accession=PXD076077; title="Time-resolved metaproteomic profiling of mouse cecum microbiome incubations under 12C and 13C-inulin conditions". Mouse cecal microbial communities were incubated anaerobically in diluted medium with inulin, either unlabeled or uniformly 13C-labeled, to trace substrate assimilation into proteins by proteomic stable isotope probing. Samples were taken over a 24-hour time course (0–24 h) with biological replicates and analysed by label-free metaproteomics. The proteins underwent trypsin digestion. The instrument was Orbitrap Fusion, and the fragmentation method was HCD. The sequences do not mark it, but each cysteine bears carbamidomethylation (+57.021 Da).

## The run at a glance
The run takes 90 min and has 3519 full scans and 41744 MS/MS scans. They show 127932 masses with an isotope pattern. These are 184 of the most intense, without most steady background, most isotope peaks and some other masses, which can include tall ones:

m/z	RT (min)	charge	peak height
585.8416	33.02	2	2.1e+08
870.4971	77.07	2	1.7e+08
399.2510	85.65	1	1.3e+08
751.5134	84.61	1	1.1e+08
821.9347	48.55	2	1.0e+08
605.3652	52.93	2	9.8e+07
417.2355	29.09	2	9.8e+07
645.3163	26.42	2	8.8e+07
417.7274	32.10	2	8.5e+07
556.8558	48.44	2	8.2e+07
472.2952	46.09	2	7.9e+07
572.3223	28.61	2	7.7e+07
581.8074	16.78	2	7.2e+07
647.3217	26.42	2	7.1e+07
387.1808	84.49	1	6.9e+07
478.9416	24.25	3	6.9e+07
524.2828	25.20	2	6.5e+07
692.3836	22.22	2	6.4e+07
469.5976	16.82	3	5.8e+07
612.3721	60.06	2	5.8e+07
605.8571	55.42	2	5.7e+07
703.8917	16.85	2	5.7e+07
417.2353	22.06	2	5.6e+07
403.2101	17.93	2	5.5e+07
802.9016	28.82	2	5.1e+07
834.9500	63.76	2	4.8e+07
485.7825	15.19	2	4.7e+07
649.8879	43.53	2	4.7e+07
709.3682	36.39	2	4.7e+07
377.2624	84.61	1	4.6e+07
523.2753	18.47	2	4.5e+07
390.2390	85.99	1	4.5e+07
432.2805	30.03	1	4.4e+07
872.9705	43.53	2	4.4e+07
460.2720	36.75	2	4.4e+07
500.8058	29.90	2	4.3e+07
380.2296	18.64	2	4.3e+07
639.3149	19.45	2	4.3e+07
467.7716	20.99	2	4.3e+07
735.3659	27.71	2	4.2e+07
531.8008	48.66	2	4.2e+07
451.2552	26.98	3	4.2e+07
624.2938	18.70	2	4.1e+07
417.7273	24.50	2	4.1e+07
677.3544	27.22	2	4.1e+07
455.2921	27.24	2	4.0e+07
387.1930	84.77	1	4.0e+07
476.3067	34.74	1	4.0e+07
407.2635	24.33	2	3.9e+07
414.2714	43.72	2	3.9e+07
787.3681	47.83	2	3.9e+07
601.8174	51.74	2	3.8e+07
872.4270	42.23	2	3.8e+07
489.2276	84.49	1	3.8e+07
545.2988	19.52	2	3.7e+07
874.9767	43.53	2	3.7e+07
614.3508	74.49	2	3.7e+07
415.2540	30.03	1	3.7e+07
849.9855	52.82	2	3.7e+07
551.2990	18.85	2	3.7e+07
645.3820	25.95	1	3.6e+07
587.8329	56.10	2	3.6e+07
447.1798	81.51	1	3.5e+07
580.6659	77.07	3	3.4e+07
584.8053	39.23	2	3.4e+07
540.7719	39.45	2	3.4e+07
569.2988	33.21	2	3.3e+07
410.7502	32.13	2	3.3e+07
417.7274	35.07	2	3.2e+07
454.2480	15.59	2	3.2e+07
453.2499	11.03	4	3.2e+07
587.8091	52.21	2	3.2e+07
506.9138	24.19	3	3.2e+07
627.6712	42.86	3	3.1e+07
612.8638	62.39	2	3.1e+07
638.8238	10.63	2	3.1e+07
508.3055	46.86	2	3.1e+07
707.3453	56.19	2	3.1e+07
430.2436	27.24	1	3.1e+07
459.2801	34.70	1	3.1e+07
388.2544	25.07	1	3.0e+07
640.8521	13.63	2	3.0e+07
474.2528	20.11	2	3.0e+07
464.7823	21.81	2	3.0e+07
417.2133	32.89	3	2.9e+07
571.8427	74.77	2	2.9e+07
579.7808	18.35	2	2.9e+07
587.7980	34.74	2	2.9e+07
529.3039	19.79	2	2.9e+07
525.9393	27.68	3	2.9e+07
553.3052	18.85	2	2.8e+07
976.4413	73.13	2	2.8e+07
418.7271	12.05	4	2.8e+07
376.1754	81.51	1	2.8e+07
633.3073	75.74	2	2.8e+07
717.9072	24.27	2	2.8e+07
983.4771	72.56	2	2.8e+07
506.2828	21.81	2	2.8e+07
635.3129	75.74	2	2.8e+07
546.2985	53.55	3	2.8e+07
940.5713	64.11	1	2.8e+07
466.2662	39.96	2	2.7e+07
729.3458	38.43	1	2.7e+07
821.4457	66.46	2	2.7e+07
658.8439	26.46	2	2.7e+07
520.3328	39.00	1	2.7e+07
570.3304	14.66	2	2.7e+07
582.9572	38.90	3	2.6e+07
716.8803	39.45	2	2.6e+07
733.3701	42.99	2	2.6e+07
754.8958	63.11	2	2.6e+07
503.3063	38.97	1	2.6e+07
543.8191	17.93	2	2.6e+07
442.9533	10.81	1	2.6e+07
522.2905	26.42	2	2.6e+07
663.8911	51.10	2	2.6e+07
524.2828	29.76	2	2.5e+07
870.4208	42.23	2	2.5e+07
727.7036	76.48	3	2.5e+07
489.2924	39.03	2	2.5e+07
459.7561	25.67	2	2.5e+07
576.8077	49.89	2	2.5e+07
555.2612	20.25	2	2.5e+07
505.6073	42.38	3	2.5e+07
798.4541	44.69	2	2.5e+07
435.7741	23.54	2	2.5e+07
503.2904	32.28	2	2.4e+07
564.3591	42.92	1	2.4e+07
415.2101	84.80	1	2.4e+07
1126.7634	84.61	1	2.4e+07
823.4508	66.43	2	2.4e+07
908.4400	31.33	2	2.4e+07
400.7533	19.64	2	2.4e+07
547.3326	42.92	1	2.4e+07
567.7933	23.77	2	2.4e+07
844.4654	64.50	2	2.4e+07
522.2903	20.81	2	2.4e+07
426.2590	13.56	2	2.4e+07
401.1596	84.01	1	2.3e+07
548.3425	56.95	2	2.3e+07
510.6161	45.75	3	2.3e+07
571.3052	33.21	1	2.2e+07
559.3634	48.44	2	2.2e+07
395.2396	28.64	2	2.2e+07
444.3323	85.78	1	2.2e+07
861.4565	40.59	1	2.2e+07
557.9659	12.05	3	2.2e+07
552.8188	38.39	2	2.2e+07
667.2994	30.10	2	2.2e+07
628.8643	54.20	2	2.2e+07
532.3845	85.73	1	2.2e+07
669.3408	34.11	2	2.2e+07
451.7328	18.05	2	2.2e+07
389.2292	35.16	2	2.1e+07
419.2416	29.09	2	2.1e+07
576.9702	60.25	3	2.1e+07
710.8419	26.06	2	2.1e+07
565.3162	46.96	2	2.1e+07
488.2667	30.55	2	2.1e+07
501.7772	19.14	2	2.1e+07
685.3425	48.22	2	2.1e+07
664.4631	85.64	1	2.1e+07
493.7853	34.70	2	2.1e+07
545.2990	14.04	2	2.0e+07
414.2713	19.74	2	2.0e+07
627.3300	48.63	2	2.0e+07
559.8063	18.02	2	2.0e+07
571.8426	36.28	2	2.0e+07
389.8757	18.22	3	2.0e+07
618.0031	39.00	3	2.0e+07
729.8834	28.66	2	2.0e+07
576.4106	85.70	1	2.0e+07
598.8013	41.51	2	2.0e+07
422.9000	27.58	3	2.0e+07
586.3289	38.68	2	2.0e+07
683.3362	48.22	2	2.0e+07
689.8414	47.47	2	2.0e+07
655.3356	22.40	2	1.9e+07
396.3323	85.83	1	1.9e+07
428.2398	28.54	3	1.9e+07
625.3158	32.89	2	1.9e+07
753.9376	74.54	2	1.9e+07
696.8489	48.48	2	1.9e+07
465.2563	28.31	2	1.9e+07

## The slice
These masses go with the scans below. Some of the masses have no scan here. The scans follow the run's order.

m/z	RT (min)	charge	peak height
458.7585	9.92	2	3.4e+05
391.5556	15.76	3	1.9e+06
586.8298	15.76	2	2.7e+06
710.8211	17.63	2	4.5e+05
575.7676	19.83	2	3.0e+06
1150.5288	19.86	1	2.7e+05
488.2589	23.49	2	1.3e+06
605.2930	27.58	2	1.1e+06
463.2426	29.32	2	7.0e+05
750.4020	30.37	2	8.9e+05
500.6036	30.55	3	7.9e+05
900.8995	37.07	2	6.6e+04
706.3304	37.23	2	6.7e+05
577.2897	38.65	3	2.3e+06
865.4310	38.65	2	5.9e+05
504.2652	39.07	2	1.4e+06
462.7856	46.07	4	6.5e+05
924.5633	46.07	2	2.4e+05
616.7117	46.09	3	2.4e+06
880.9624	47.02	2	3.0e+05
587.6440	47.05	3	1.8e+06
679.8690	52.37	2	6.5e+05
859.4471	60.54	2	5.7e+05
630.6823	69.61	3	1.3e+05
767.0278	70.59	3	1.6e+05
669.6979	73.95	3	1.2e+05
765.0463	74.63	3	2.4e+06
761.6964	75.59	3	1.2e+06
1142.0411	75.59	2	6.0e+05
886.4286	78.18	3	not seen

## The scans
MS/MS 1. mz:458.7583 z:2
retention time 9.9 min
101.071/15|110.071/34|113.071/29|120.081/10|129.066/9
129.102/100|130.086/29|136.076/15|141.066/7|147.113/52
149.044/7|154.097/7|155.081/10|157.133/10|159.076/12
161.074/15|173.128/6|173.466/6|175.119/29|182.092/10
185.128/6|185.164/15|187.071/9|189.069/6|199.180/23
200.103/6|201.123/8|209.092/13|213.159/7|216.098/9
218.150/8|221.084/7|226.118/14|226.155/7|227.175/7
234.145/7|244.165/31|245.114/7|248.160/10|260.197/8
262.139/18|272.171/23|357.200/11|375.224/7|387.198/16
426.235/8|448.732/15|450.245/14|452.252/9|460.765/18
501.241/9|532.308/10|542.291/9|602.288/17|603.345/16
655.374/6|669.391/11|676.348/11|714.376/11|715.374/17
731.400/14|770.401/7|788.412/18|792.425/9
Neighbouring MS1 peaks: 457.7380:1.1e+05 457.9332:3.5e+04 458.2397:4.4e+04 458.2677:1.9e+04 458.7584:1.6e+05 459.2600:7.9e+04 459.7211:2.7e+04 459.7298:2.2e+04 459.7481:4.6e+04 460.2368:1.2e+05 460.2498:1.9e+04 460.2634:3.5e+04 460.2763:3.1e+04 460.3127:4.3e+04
Fragment matches: 147.113 = y1 +K; 262.139 = y2 +D; 375.224 = y3 +L; 731.400 = y6 +NEL; 788.412 = y7 +G; 542.291 = b5; 655.374 = b6 +L; 770.401 = b7 +D; 129.102 = y1-18; 130.086 = y1-17; 245.114 = y2-17; 272.171 = a3; 450.245 = precursor-17(2+)
Putative peptide: KGNELLDK - fair, 80%; else KGNEILDK - speculative, 15%
These differ only by I and L, which have the same mass.

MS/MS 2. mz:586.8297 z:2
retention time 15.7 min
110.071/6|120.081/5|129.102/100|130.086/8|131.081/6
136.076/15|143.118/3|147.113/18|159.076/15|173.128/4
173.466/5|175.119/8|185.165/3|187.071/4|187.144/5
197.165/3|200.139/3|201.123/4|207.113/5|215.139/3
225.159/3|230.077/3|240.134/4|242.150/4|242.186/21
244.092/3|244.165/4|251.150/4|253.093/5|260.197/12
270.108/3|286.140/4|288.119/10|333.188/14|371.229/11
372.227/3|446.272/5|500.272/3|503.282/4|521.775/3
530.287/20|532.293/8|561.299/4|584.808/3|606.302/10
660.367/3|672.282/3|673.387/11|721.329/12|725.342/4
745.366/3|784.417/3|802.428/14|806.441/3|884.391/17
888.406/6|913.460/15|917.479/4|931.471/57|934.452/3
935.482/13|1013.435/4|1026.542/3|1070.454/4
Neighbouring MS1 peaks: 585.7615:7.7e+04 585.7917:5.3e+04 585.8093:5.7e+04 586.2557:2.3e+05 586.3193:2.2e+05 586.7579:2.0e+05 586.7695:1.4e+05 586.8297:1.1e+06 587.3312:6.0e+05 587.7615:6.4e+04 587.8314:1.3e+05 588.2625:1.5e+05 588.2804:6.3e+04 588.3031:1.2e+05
Fragment matches: 147.113 = y1 +K; 260.197 = y2 +I; 503.282 = y4 +NE; 673.387 = y6 +GL; 802.428 = y7 +E; 931.471 = y8 +E; 530.287 = y9(2+) +K; 242.186 = b2 +LK; 371.229 = b3 +E; 500.272 = b4 +E; 784.417 = b7 +GLN; 913.460 = b8 +E; 1026.542 = b9 +I; 129.102 = y1-18; 130.086 = y1-17; 521.775 = y9-17(2+); 225.159 = b2-17
Putative peptide: LKEEGLNEIK - good, 95%

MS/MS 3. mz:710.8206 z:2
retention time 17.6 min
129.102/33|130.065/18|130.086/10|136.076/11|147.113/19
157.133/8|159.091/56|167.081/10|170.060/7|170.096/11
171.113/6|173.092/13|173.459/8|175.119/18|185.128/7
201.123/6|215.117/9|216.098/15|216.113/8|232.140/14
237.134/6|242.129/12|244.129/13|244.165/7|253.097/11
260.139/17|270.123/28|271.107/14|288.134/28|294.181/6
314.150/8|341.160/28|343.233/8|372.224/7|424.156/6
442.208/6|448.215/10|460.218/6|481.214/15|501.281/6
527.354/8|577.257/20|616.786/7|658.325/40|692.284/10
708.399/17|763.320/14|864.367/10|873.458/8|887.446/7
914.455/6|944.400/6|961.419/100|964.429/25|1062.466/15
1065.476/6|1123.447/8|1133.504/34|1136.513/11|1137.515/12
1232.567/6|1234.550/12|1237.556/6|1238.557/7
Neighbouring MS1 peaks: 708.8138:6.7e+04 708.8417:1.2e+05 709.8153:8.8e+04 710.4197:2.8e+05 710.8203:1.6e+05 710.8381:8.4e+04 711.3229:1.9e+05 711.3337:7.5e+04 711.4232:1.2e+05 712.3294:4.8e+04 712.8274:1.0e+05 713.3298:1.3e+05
Fragment matches: 175.119 = y1 +R; 232.140 = y2 +G; 448.215 = y4 +SE; 577.257 = y5 +E; 692.284 = y6 +D; 763.320 = y7 +A; 864.367 = y8 +T; 961.419 = y9 +P; 481.214 = y9(2+); 1062.466 = y10 +T; 1133.504 = y11 +A; 1234.550 = y12 +T; 288.134 = b2 +WT; 460.218 = b4 +AT; 658.325 = b6 +PT; 944.400 = y9-17; 270.123 = b2-18; 341.160 = b3-18; 442.208 = b4-18; 260.139 = a2; 173.092 = int. TA; 159.091 = immonium W
Putative peptide: WTATPTADESEGR - firm, 99%

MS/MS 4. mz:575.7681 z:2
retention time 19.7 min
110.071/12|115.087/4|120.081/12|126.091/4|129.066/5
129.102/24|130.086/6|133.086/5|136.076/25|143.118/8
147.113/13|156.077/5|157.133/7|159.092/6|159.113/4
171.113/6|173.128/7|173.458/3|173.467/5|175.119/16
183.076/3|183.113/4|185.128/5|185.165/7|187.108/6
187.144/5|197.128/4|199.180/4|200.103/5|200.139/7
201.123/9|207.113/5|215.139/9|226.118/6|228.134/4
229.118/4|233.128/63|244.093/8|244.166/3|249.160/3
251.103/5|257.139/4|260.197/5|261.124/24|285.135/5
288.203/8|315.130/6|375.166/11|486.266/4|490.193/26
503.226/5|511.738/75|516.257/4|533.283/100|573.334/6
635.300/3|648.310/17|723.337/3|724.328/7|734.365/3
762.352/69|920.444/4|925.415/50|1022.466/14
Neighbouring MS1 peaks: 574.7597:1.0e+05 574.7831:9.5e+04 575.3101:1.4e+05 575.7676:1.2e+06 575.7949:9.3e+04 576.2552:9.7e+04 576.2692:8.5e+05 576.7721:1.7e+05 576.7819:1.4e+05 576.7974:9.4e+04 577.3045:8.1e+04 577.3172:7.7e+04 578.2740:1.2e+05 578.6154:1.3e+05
Fragment matches: 175.119 = y1 +R; 533.283 = y4 +PNF; 648.310 = y5 +D; 762.352 = y6 +N; 925.415 = y7 +Y; 1022.466 = y8 +P; 511.738 = y8(2+); 129.066 = b2 +GA; 226.118 = b3 +P; 503.226 = b5 +YN; 516.257 = y4-17; 233.128 = int. PY-28; 261.124 = int. PY; 375.166 = int. PYN; 490.193 = int. PYND; 120.081 = immonium F; 136.076 = immonium Y
Putative peptide: GAPYNDPNFR - firm, 99%

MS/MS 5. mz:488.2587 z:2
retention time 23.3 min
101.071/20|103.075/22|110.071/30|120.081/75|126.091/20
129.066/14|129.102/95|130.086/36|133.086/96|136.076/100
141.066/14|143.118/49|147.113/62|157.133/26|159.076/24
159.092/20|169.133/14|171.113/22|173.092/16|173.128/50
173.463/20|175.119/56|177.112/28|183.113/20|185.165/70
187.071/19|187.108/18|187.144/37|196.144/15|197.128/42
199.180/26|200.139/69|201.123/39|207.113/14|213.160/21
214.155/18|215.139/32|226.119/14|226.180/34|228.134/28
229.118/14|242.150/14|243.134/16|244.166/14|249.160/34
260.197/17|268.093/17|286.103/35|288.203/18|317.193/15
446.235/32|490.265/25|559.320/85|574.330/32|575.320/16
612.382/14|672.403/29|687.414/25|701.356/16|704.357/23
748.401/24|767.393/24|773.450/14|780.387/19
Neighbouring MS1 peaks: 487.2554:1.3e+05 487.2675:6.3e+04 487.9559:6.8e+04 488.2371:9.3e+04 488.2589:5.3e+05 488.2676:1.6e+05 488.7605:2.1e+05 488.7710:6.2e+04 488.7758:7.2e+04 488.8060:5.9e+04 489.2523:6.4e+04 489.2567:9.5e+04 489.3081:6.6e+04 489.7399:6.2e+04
Fragment matches: 175.119 = y1 +R; 317.193 = y3 +AA; 446.235 = y4 +E; 559.320 = y5 +L; 672.403 = y6 +I; 773.450 = y7 +T; 286.103 = b3-18
Putative peptide: DSTILEAAR - good, 90%

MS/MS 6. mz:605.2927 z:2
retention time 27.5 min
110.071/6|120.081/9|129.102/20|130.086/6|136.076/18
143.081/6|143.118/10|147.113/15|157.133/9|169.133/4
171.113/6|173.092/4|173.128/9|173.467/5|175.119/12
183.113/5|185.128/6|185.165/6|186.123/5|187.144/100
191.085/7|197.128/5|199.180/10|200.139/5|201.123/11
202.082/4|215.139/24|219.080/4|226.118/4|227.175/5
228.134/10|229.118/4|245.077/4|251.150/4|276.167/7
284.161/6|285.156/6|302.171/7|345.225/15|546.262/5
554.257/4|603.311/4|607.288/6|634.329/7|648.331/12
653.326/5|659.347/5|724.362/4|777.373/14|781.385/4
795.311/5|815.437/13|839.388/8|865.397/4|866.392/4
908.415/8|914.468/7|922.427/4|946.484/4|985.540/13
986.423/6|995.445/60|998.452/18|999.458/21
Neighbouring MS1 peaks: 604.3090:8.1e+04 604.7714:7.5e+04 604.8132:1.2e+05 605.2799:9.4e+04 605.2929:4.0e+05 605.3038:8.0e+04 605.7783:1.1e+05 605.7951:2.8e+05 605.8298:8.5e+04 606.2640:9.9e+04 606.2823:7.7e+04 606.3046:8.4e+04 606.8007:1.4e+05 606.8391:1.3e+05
Fragment matches: 175.119 = y1 +R; 345.225 = y3 +GL; 648.331 = y6 +STD; 777.373 = y7 +E; 908.415 = y8 +M; 995.445 = y9 +S; 215.139 = b2 +TI; 302.171 = b3 +S; 197.128 = b2-18; 284.161 = b3-18; 187.144 = a2; 143.118 = int. GL-28; 171.113 = int. GL; 173.128 = int. IS-28; 183.113 = int. IS-18; 191.085 = int. SM-28; 201.123 = int. IS; 219.080 = int. SM
Putative peptide: TISMESTDGLR - firm, 99%

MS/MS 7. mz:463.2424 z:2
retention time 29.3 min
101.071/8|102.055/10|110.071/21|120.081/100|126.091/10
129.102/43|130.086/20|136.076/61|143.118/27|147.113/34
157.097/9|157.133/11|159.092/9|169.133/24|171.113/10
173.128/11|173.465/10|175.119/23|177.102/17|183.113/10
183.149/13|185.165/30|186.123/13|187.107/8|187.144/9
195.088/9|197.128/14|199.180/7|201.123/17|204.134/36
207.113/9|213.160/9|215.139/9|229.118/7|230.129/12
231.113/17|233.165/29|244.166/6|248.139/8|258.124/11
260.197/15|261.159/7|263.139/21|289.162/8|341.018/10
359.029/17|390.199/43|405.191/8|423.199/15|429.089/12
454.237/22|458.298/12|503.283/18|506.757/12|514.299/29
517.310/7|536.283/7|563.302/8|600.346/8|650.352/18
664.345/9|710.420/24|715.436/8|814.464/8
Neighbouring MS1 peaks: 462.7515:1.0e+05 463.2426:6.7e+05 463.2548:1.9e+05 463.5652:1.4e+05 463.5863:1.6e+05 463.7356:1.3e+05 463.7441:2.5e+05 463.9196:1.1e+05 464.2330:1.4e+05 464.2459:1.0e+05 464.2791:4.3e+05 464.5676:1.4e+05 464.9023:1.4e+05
Fragment matches: 147.113 = y1 +K; 204.134 = y2 +G; 390.199 = y4 +GE; 503.283 = y5 +I; 650.352 = y6 +F; 423.199 = b3 +QFF; 536.283 = b4 +I; 129.102 = y1-18; 130.086 = y1-17; 186.123 = y2-18; 187.107 = y2-17; 258.124 = b2-18; 405.191 = b3-18; 101.071 = a1; 248.139 = a2; 454.237 = precursor-18(2+); 102.055 = immonium E; 120.081 = immonium F
Putative peptide: QFFIGEGK - firm, 99%

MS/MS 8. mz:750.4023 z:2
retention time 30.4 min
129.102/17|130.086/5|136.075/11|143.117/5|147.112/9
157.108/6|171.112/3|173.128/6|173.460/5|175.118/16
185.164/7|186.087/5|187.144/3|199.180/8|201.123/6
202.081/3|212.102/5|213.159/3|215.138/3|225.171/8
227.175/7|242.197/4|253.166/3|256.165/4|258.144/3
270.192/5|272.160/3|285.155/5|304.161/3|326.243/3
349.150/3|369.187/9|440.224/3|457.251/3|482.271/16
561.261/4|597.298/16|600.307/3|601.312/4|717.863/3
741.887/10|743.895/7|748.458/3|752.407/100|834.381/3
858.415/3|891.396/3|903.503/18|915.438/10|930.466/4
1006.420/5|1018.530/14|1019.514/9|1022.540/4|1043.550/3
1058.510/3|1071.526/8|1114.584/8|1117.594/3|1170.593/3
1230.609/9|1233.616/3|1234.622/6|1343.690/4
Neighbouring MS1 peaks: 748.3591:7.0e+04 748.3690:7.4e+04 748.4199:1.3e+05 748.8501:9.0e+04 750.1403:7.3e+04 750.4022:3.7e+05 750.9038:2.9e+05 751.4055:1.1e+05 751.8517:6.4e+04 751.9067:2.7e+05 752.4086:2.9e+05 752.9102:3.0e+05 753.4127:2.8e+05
Fragment matches: 175.118 = y1 +R; 457.251 = y4 +APN; 903.503 = y8; 1018.530 = y9 +D; 1230.609 = y11 +PD; 1343.690 = y12 +I; 270.192 = b2 +RI; 482.271 = b4 +PD; 597.298 = b5 +D; 930.466 = b8 +AYV; 1043.550 = b9 +I; 1114.584 = b10 +A; 157.108 = y1-18; 369.187 = y3-17; 440.224 = y4-17; 253.166 = b2-17; 242.197 = a2; 741.887 = precursor-17(2+); 136.075 = immonium Y
Putative peptide: RIPDDAYVIAPNR - firm, 99%

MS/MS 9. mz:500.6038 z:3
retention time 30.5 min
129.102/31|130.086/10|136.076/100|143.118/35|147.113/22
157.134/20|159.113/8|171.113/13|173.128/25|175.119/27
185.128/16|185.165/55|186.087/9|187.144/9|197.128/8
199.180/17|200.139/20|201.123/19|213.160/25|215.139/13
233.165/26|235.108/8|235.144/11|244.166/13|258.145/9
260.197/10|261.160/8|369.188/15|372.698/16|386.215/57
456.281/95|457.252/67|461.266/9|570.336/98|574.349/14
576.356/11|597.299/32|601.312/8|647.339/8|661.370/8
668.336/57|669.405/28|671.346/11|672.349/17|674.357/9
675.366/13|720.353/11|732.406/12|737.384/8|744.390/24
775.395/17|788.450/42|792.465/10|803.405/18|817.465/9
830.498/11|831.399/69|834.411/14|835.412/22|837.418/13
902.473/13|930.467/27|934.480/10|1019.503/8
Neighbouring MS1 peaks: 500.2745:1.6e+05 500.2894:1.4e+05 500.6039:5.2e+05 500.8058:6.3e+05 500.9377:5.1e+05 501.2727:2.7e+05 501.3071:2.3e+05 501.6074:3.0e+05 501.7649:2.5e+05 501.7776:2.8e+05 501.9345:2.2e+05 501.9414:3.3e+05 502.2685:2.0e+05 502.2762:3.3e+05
The same neutral mass as scan 8, at another charge and at about the same time. Recurring here: that scan's b5, b8, y1 and y4.
Fragment matches: 175.119 = y1 +R; 386.215 = y3 +PN; 457.252 = y4 +A; 570.336 = y5 +I; 669.405 = y6 +V; 672.349 = y12(2+); 597.299 = b5; 668.336 = b6 +A; 831.399 = b7 +Y; 930.467 = b8 +V; 369.188 = y3-17; 803.405 = a7; 902.473 = a8; 157.134 = int. IA-28; 185.128 = int. IA; 185.165 = int. VI-28; 213.160 = int. VI; 235.108 = int. AY; 136.076 = immonium Y
Putative peptide: RIPDDAYVIAPNR - firm, 99%

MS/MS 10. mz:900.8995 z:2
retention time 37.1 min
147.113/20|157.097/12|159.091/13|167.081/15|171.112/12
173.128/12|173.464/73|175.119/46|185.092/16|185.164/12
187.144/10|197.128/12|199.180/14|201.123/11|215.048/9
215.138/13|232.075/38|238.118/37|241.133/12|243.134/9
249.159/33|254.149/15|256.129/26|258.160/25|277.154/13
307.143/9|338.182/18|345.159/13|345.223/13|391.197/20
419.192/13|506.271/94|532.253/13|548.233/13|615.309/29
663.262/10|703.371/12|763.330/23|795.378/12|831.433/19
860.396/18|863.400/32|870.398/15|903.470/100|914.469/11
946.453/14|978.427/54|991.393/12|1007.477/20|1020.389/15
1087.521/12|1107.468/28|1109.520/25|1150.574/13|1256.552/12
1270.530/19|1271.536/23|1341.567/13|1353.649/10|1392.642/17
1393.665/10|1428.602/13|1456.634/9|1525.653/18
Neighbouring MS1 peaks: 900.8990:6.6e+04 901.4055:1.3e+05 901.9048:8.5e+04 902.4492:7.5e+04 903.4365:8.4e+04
Fragment matches: 175.119 = y1 +R; 345.223 = y3 +AV; 703.371 = y7; 831.433 = y8 +Q; 946.453 = y9 +D; 1109.520 = y10 +Y; 1256.552 = y11 +M(ox); 1456.634 = y13 +AE; 232.075 = b2 +AC; 345.159 = b3 +I; 615.309 = y6-17; 1392.642 = y13-64
Putative peptide: ACIAEM(ox)YDQATADAVR - firm, 99%

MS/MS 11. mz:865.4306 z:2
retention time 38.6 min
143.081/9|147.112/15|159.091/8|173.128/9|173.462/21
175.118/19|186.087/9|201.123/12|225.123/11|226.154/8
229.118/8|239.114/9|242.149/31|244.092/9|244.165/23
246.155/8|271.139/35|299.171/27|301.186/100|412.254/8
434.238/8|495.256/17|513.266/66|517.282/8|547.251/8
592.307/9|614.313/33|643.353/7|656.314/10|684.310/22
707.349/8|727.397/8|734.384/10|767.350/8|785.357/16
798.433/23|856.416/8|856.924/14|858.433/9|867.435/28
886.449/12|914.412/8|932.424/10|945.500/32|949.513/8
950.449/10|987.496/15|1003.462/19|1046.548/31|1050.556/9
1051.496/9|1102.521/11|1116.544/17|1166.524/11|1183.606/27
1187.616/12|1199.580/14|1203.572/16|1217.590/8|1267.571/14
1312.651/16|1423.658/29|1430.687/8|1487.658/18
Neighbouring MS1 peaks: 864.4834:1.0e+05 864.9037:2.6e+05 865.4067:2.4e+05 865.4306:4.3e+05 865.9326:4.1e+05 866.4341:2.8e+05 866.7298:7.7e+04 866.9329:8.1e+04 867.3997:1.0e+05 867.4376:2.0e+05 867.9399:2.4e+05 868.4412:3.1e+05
Fragment matches: 147.112 = y1 +K; 244.165 = y2 +P; 301.186 = y3 +G; 513.266 = y5 +PD; 614.313 = y6 +T; 727.397 = y7 +I; 798.433 = y8 +A; 945.500 = y9 +F; 1046.548 = y10 +T; 1183.606 = y11 +H; 592.307 = y11(2+); 1312.651 = y12 +E; 143.081 = b2 +AA; 271.139 = b3 +Q; 547.251 = b5 +FE; 684.310 = b6 +H; 785.357 = b7 +T; 932.424 = b8 +F; 1003.462 = b9 +A; 1116.544 = b10 +I; 1217.590 = b11 +T; 226.154 = y2-18; 495.256 = y5-18; 767.350 = b7-18; 914.412 = b8-18; 1199.580 = b11-18; 656.314 = a6; 856.416 = precursor-18(2+); 856.924 = precursor-17(2+); 239.114 = int. HT
Putative peptide: AAQFEHTFAITPDGPK - firm, 99%

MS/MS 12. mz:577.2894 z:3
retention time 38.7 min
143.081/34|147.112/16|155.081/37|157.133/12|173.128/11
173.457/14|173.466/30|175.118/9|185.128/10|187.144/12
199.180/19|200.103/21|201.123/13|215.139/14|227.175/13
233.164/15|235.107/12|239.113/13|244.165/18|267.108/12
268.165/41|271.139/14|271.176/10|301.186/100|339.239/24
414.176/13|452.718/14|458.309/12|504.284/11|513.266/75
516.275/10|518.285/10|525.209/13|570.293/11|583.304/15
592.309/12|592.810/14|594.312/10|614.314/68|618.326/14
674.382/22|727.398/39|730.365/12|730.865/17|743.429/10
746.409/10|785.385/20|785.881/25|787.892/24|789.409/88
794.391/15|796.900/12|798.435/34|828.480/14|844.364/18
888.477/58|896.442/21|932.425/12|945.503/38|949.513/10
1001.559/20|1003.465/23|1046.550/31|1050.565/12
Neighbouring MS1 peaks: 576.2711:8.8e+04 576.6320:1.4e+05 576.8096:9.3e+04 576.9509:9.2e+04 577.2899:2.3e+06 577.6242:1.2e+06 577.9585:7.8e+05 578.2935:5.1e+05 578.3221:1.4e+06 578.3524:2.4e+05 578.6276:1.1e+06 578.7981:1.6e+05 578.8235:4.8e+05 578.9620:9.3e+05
Same neutral mass as scan 11, in a different charge state and at about the same time. Shared peaks include that scan's y3, y5, y6, y7, y8, y9, y10 and y11(2+).
Fragment matches: 147.112 = y1 +K; 244.165 = y2 +P; 301.186 = y3 +G; 513.266 = y5 +PD; 614.314 = y6 +T; 727.398 = y7 +I; 798.435 = y8 +A; 945.503 = y9 +F; 1046.550 = y10 +T; 592.309 = y11(2+) +H; 730.365 = y13(2+) +FE; 794.391 = y14(2+) +Q; 143.081 = b2 +AA; 271.139 = b3 +Q; 932.425 = b8; 1003.465 = b9 +A; 583.304 = y11-18(2+); 785.385 = y14-18(2+); 785.881 = y14-17(2+); 155.081 = int. GP; 157.133 = int. AI-28; 185.128 = int. AI; 187.144 = int. IT-28; 200.103 = int. AQ; 215.139 = int. IT; 239.113 = int. HT; 267.108 = int. EH; 414.176 = int. FEH; 592.810 = y11(2+)+i; 730.865 = y13(2+)+i
Putative peptide: AAQFEHTFAITPDGPK - firm, 99%

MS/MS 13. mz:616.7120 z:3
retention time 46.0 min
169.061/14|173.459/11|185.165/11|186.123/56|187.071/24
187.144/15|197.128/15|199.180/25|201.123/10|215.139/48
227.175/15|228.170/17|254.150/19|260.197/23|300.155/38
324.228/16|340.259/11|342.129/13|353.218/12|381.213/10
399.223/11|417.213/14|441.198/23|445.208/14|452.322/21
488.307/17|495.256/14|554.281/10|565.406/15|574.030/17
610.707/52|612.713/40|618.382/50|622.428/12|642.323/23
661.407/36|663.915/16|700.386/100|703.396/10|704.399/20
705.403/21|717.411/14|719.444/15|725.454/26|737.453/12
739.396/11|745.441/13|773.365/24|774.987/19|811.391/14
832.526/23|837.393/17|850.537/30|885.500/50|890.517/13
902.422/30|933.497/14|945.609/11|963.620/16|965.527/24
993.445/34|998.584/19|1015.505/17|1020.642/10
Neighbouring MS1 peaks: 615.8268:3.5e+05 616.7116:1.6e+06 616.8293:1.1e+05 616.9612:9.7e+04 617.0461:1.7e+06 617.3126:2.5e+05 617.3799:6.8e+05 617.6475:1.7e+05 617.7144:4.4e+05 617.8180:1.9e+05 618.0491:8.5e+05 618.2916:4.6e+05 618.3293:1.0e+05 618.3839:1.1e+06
Fragment matches: 260.197 = y2 +IK; 488.307 = y4 +EV; 700.386 = y6 +PD; 885.500 = y8 +GK; 998.584 = y9 +L; 661.407 = y12(2+) +PLL; 725.454 = y13(2+) +K; 774.987 = y14(2+) +V; 187.071 = b2 +EG; 300.155 = b3 +I; 399.223 = b4 +V; 737.453 = b7 +KPL; 850.537 = b8 +L; 963.620 = b9 +L; 1020.642 = b10 +G; 745.441 = b14(2+); 169.061 = b2-18; 381.213 = b4-18; 719.444 = b7-18; 832.526 = b8-18; 945.609 = b9-18; 610.707 = precursor-18(3+); 186.123 = int. GK; 199.180 = int. LL-28; 227.175 = int. LL; 228.170 = int. VK; 324.228 = int. PLL; 340.259 = int. LLL; 342.129 = int. PDE; 441.198 = int. PDEV; 452.322 = int. KPLL; 554.281 = int. PDEVI; 622.428 = int. PLLLGK
Putative peptide: EGIVKPLLLGKPDEVIK - firm, 99%

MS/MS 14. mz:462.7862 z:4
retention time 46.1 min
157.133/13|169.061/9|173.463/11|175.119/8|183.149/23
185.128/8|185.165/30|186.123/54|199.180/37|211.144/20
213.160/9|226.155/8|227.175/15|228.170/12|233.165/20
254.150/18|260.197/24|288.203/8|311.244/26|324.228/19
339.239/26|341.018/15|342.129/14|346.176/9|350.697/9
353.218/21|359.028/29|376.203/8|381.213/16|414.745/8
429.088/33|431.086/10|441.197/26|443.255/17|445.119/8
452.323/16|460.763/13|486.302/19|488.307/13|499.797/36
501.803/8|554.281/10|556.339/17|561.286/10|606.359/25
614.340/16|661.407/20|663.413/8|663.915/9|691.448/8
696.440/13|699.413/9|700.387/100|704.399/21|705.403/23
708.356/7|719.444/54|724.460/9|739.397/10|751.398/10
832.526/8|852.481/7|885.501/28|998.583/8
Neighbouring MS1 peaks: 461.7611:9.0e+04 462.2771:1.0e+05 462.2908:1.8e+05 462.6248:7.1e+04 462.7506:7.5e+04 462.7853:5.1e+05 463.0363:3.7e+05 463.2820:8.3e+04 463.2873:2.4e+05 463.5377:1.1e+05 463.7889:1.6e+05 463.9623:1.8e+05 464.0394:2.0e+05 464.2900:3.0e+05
Same neutral mass as scan 13, at another charge and at about the same time. Shared peaks include scan 13's y2, y4, y6, y8, y9 and y12(2+).
Fragment matches: 260.197 = y2 +IK; 488.307 = y4 +EV; 700.387 = y6 +PD; 350.697 = y6(2+); 414.745 = y7(2+) +K; 885.501 = y8 +G; 443.255 = y8(2+); 998.583 = y9 +L; 499.797 = y9(2+); 556.339 = y10(2+) +L; 661.407 = y12(2+) +PL; 169.061 = b2-18; 381.213 = b4-18; 606.359 = b6-18; 719.444 = b7-18; 832.526 = b8-18; 324.228 = int. PLL; 339.239 = int. KPL; 342.129 = int. PDE; 441.197 = int. PDEV; 452.323 = int. KPLL; 554.281 = int. PDEVI
Putative peptide: EGIVKPLLLGKPDEVIK - firm, 99%

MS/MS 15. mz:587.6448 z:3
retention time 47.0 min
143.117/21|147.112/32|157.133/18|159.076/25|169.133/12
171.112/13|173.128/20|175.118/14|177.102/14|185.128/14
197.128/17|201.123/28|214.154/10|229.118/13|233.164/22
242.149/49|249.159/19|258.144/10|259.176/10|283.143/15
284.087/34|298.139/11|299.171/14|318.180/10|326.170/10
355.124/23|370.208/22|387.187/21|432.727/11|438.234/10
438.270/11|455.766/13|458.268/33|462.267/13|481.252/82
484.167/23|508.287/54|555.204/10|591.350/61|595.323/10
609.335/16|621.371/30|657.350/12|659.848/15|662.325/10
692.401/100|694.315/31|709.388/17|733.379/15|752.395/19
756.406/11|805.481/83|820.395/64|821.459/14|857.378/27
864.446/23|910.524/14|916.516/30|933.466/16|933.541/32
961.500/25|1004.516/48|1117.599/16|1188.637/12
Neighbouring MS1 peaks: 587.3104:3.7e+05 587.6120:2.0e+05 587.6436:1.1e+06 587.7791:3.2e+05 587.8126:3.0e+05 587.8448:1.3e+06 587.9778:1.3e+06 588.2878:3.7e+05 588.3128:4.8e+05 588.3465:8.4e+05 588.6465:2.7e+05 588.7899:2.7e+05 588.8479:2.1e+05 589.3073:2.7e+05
Fragment matches: 147.112 = y1 +K; 438.234 = y4 +GAY; 662.325 = y6 +SH; 820.395 = y8 +GT; 1004.516 = y10 +AI; 1117.599 = y11 +I; 1188.637 = y12 +A; 752.395 = y15(2+) +DSL; 159.076 = b2 +TG; 258.144 = b3 +V
Putative peptide: TGVDSLAIAIGTSHGAYK - firm, 99%

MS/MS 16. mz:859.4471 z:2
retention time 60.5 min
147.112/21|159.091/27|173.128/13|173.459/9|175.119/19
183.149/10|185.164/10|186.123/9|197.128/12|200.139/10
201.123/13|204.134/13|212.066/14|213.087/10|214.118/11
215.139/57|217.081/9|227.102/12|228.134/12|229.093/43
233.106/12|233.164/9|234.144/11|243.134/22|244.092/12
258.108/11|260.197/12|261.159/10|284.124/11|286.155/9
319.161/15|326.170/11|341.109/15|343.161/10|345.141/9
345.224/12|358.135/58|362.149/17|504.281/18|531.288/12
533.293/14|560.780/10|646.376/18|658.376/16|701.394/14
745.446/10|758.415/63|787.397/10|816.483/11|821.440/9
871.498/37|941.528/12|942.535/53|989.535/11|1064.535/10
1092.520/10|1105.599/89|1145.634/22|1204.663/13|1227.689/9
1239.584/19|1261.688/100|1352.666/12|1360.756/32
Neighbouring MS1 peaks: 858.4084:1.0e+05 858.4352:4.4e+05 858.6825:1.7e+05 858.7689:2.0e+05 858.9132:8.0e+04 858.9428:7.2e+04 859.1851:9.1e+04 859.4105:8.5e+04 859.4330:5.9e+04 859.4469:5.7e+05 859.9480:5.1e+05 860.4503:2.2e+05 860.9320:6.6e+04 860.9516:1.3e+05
Fragment matches: 175.119 = y1 +R; 345.224 = y3 +IG; 531.288 = y5 +GE; 701.394 = y7 +GL; 758.415 = y8 +G; 871.498 = y9 +I; 942.535 = y10 +A; 1105.599 = y11 +Y; 1204.663 = y12 +V; 1261.688 = y13 +G; 1360.756 = y14 +V; 229.093 = b2 +NN; 358.135 = b3 +E; 212.066 = b2-17; 341.109 = b3-17; 215.139 = int. EI-28; 228.134 = int. IGG; 243.134 = int. EI; 244.092 = int. NE; 343.161 = int. NEV
Putative peptide: NNEVGVYAIGGLGEIGR - firm, 99%

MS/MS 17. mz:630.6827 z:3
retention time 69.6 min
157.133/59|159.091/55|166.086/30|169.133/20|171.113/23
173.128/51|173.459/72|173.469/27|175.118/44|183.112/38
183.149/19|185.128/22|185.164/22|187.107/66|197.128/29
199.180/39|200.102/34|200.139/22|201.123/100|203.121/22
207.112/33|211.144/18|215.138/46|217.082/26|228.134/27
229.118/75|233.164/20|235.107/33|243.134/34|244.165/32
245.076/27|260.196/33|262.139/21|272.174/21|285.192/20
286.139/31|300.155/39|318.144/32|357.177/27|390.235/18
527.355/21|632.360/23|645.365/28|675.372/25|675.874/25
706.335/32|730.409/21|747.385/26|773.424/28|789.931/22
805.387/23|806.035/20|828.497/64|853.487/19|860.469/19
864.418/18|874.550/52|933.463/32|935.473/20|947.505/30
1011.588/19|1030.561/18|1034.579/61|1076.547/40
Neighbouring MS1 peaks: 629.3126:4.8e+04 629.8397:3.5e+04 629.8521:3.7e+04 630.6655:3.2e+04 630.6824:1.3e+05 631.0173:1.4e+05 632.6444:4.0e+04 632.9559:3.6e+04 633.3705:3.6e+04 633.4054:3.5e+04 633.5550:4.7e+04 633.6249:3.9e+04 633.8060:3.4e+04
Fragment matches: 260.196 = y2 +LK; 527.355 = y5 +GPI; 874.550 = y8 +PLH; 1034.579 = y9 +C; 675.372 = y12(2+) +AMI; 200.102 = b3 +AAG; 675.874 = y12(2+)+i
Putative peptide: AAGLDIAMICPLHGPILK - good, 90%

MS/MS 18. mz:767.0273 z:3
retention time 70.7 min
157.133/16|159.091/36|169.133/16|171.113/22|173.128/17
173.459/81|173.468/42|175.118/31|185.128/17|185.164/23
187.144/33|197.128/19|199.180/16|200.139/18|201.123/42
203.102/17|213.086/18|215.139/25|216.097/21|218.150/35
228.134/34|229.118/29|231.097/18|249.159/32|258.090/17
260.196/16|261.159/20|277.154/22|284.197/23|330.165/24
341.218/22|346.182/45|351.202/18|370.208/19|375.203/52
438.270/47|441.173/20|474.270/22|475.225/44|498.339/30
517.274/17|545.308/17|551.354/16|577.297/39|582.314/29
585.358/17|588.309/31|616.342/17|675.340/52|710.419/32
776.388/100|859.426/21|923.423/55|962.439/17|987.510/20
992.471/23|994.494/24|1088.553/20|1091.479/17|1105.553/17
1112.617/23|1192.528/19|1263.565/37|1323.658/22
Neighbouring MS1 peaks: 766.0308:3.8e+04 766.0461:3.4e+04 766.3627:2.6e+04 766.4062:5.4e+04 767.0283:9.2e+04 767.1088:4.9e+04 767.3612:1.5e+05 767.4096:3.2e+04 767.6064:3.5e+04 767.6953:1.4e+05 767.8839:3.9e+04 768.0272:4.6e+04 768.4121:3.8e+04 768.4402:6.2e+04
Fragment matches: 175.118 = y1 +R; 346.182 = y3 +GN; 475.225 = y4 +E; 588.309 = y5 +I; 675.340 = y6 +S; 923.423 = y8 +M(ox)T; 171.113 = b2 +LG; 370.208 = b5 +AGA; 517.274 = b6 +F; 616.342 = b7 +V; 962.439 = b10 +CGE; 1091.479 = b11 +E; 1192.528 = b12 +T; 1263.565 = b13 +A; 859.426 = y8-64; 330.165 = int. SIE; 375.203 = int. GAFV
Putative peptide: LGAGAFVCGEETALM(ox)TSIEGNR - firm, 99%

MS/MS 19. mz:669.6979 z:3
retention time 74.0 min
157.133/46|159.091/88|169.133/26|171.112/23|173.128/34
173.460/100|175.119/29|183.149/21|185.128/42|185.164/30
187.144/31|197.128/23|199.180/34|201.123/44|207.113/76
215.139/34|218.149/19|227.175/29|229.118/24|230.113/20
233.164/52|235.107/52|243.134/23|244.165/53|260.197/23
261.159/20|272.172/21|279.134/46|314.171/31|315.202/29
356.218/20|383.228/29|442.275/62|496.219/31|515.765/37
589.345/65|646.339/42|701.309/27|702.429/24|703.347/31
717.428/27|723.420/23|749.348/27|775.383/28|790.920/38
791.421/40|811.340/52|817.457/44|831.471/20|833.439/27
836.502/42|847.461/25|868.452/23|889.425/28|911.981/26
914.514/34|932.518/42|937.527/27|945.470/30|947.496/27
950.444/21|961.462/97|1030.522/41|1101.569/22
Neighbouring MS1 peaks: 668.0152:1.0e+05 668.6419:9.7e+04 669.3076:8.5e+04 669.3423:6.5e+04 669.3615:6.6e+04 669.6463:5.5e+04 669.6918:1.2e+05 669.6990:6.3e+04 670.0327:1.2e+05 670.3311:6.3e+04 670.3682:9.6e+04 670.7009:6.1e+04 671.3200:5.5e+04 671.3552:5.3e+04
Fragment matches: 218.149 = y2 +AK; 646.339 = y6; 775.383 = y7 +E; 961.462 = y8 +W; 717.428 = b7; 831.471 = b8 +N; 932.518 = b9 +T; 201.123 = y2-17; 914.514 = b9-18; 314.171 = int. ELA; 159.091 = immonium W
Putative peptide: KGGTFLLNTIWEGEELAK via the M+1 peak - good, 90%

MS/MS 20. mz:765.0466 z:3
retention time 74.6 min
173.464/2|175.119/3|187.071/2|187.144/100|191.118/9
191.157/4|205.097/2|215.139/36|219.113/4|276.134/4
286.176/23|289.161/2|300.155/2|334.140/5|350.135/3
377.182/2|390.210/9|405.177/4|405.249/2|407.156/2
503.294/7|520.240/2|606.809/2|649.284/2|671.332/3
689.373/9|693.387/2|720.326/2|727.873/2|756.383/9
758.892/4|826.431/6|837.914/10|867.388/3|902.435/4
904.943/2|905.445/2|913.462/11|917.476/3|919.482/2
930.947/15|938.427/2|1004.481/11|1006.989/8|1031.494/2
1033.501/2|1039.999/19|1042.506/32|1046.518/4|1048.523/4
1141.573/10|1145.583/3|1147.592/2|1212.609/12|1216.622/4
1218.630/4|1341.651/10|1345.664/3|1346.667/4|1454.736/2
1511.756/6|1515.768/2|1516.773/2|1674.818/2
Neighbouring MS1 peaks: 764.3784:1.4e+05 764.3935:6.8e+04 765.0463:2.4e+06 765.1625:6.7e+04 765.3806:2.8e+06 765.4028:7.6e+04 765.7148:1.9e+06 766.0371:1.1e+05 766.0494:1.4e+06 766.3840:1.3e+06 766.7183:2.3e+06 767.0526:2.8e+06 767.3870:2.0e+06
Fragment matches: 175.119 = y1 +R; 289.161 = y2 +N; 390.210 = y3 +T; 503.294 = y4 +I; 689.373 = y5 +W; 826.431 = y6 +H; 913.462 = y7 +S; 1042.506 = y8 +E; 1141.573 = y9 +V; 1212.609 = y10 +A; 606.809 = y10(2+); 1341.651 = y11 +E; 671.332 = y11(2+); 1454.736 = y12 +L; 727.873 = y12(2+); 1511.756 = y13 +G; 756.383 = y13(2+); 1674.818 = y14 +Y; 837.914 = y14(2+); 902.435 = y15(2+) +E; 930.947 = y16(2+) +G; 1004.481 = y17(2+) +F; 1039.999 = y18(2+) +A; 215.139 = b2 +TI; 286.176 = b3 +A; 1031.494 = y18-17(2+); 187.144 = a2; 187.071 = int. GE; 191.118 = int. AF-28; 205.097 = int. FG; 219.113 = int. AF; 276.134 = int. AFG; 300.155 = int. GLE; 334.140 = int. FGE; 350.135 = int. GEY; 405.177 = int. AFGE; 407.156 = int. GEYG
Putative peptide: TIAFGEYGLEAVESHWITNR - firm, 99%

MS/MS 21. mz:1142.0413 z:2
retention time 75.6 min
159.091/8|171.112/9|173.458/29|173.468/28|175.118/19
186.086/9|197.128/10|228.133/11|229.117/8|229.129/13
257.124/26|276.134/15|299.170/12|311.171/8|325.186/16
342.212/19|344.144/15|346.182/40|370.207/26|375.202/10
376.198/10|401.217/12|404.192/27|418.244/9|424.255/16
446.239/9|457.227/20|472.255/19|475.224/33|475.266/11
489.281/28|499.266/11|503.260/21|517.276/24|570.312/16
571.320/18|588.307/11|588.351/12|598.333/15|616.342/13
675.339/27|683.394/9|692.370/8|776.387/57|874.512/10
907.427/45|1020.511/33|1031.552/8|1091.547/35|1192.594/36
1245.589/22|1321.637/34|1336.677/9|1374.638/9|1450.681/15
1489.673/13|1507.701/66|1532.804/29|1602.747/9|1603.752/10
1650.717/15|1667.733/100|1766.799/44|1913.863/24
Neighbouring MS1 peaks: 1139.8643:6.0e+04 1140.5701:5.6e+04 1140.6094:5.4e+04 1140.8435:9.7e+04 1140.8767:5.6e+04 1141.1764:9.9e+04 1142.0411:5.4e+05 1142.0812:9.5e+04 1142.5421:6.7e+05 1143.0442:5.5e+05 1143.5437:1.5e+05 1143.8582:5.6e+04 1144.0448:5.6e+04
Compared with scan 18, this peptide measures about 15.99 Da lighter. Shared peaks include that scan's b5, b6, b7, y1, y3, y4, y5 and y6. Shifted by that mass: scan 18's y8 to 907.427.
Fragment matches: 175.118 = y1 +R; 346.182 = y3 +GN; 475.224 = y4 +E; 588.307 = y5 +I; 675.339 = y6 +S; 907.427 = y8 +MT; 1020.511 = y9 +L; 1091.547 = y10 +A; 1192.594 = y11 +T; 1321.637 = y12 +E; 1450.681 = y13 +E; 1667.733 = y15 +CG; 1766.799 = y16 +V; 1913.863 = y17 +F; 171.112 = b2 +LG; 299.170 = b4 +AG; 370.207 = b5 +A; 517.276 = b6 +F; 616.342 = b7 +V; 1650.717 = y15-17; 499.266 = b6-18; 598.333 = b7-18; 1489.673 = b15-18; 342.212 = a5; 489.281 = a6; 588.351 = a7; 186.086 = int. GAG; 257.124 = int. GAGA; 276.134 = int. GAF; 375.202 = int. GAFV
Putative peptide: LGAGAFVCGEETALMTSIEGNR - firm, 99%

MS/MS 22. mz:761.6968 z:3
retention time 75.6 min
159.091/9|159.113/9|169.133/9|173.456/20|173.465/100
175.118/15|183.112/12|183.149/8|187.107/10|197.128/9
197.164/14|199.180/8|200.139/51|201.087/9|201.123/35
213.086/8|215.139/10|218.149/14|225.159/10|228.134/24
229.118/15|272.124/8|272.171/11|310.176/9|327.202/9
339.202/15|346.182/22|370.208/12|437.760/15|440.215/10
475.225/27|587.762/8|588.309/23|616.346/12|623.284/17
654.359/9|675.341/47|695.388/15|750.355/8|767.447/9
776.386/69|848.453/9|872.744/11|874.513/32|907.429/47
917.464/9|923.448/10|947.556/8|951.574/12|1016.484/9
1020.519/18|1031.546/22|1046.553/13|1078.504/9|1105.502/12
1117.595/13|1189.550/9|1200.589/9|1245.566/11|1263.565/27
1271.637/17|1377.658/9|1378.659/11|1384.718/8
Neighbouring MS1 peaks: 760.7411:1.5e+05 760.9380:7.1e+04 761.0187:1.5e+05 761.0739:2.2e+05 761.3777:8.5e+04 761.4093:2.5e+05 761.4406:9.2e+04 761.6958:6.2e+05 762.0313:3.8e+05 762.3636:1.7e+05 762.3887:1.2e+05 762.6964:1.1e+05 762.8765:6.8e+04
The same neutral mass as scan 21, at another charge and at about the same time. The peaks in common include scan 21's b7, y1, y3, y4, y5, y6, y8 and y9.
Fragment matches: 175.118 = y1 +R; 346.182 = y3 +GN; 475.225 = y4 +E; 588.309 = y5 +I; 675.341 = y6 +S; 907.429 = y8 +MT; 1020.519 = y9 +L; 370.208 = b5; 616.346 = b7 +FV; 1263.565 = b13; 1245.566 = b13-18
Putative peptide: LGAGAFVCGEETALMTSIEGNR - good, 90%

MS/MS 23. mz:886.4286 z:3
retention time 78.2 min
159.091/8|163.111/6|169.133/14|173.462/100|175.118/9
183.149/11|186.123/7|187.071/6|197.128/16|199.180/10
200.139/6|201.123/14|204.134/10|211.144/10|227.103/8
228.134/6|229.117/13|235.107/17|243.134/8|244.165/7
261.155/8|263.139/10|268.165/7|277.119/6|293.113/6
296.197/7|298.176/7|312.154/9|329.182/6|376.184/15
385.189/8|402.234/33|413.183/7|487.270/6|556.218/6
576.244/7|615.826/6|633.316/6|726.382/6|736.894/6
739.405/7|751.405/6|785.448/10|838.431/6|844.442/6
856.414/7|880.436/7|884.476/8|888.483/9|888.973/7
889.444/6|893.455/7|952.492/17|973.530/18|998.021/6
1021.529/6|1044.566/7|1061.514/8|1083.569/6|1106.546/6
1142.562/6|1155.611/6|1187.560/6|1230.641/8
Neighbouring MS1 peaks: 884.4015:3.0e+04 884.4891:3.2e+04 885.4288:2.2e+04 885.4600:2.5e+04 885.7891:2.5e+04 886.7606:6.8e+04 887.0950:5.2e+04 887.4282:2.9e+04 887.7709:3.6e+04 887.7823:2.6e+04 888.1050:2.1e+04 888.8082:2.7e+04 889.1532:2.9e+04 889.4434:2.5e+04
Fragment matches: 204.134 = y2 +GK; 402.234 = y4 +PT; 973.530 = y9; 487.270 = y9(2+); 1044.566 = y10 +A; 186.123 = y2-18; 1155.611 = y11-18; 413.183 = b4-18; 576.244 = b5-18
Putative peptide: EMGIYM(ox)PDLLN(deam)STEAPVDFIPTGK via the M+2 peak - tentative, 40%; else EMGIYM(ox)PDLLNSTEAPVDFIPTGK via the M+3 peak - speculative, 20%
Deamidation and a 13C precursor both add about 1 Da.

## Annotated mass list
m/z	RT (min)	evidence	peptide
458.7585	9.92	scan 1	KGNELLDK (I or L uncertain)
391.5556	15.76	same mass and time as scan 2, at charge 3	LKEEGLNEIK
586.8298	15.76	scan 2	LKEEGLNEIK
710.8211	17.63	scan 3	WTATPTADESEGR
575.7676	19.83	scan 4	GAPYNDPNFR
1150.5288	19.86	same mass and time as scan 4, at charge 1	GAPYNDPNFR
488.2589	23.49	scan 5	DSTILEAAR
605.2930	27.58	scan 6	TISMESTDGLR
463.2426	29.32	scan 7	QFFIGEGK
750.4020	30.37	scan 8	RIPDDAYVIAPNR
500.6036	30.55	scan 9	RIPDDAYVIAPNR
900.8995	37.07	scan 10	ACIAEM(ox)YDQATADAVR
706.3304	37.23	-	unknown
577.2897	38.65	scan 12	AAQFEHTFAITPDGPK
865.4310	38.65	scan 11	AAQFEHTFAITPDGPK
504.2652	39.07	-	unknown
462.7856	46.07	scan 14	EGIVKPLLLGKPDEVIK
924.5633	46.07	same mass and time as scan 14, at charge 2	EGIVKPLLLGKPDEVIK
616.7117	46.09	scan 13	EGIVKPLLLGKPDEVIK
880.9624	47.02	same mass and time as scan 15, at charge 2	TGVDSLAIAIGTSHGAYK
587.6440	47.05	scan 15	TGVDSLAIAIGTSHGAYK
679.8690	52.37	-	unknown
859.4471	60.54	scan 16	NNEVGVYAIGGLGEIGR
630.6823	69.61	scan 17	AAGLDIAMICPLHGPILK
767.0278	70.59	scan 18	LGAGAFVCGEETALM(ox)TSIEGNR
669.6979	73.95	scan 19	KGGTFLLNTIWEGEELAK via the M+1 peak
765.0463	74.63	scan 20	TIAFGEYGLEAVESHWITNR
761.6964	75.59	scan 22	LGAGAFVCGEETALMTSIEGNR
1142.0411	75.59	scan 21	LGAGAFVCGEETALMTSIEGNR
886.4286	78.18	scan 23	EMGIYM(ox)PDLLN(deam)STEAPVDFIPTGK via the M+2 peak (only a guess)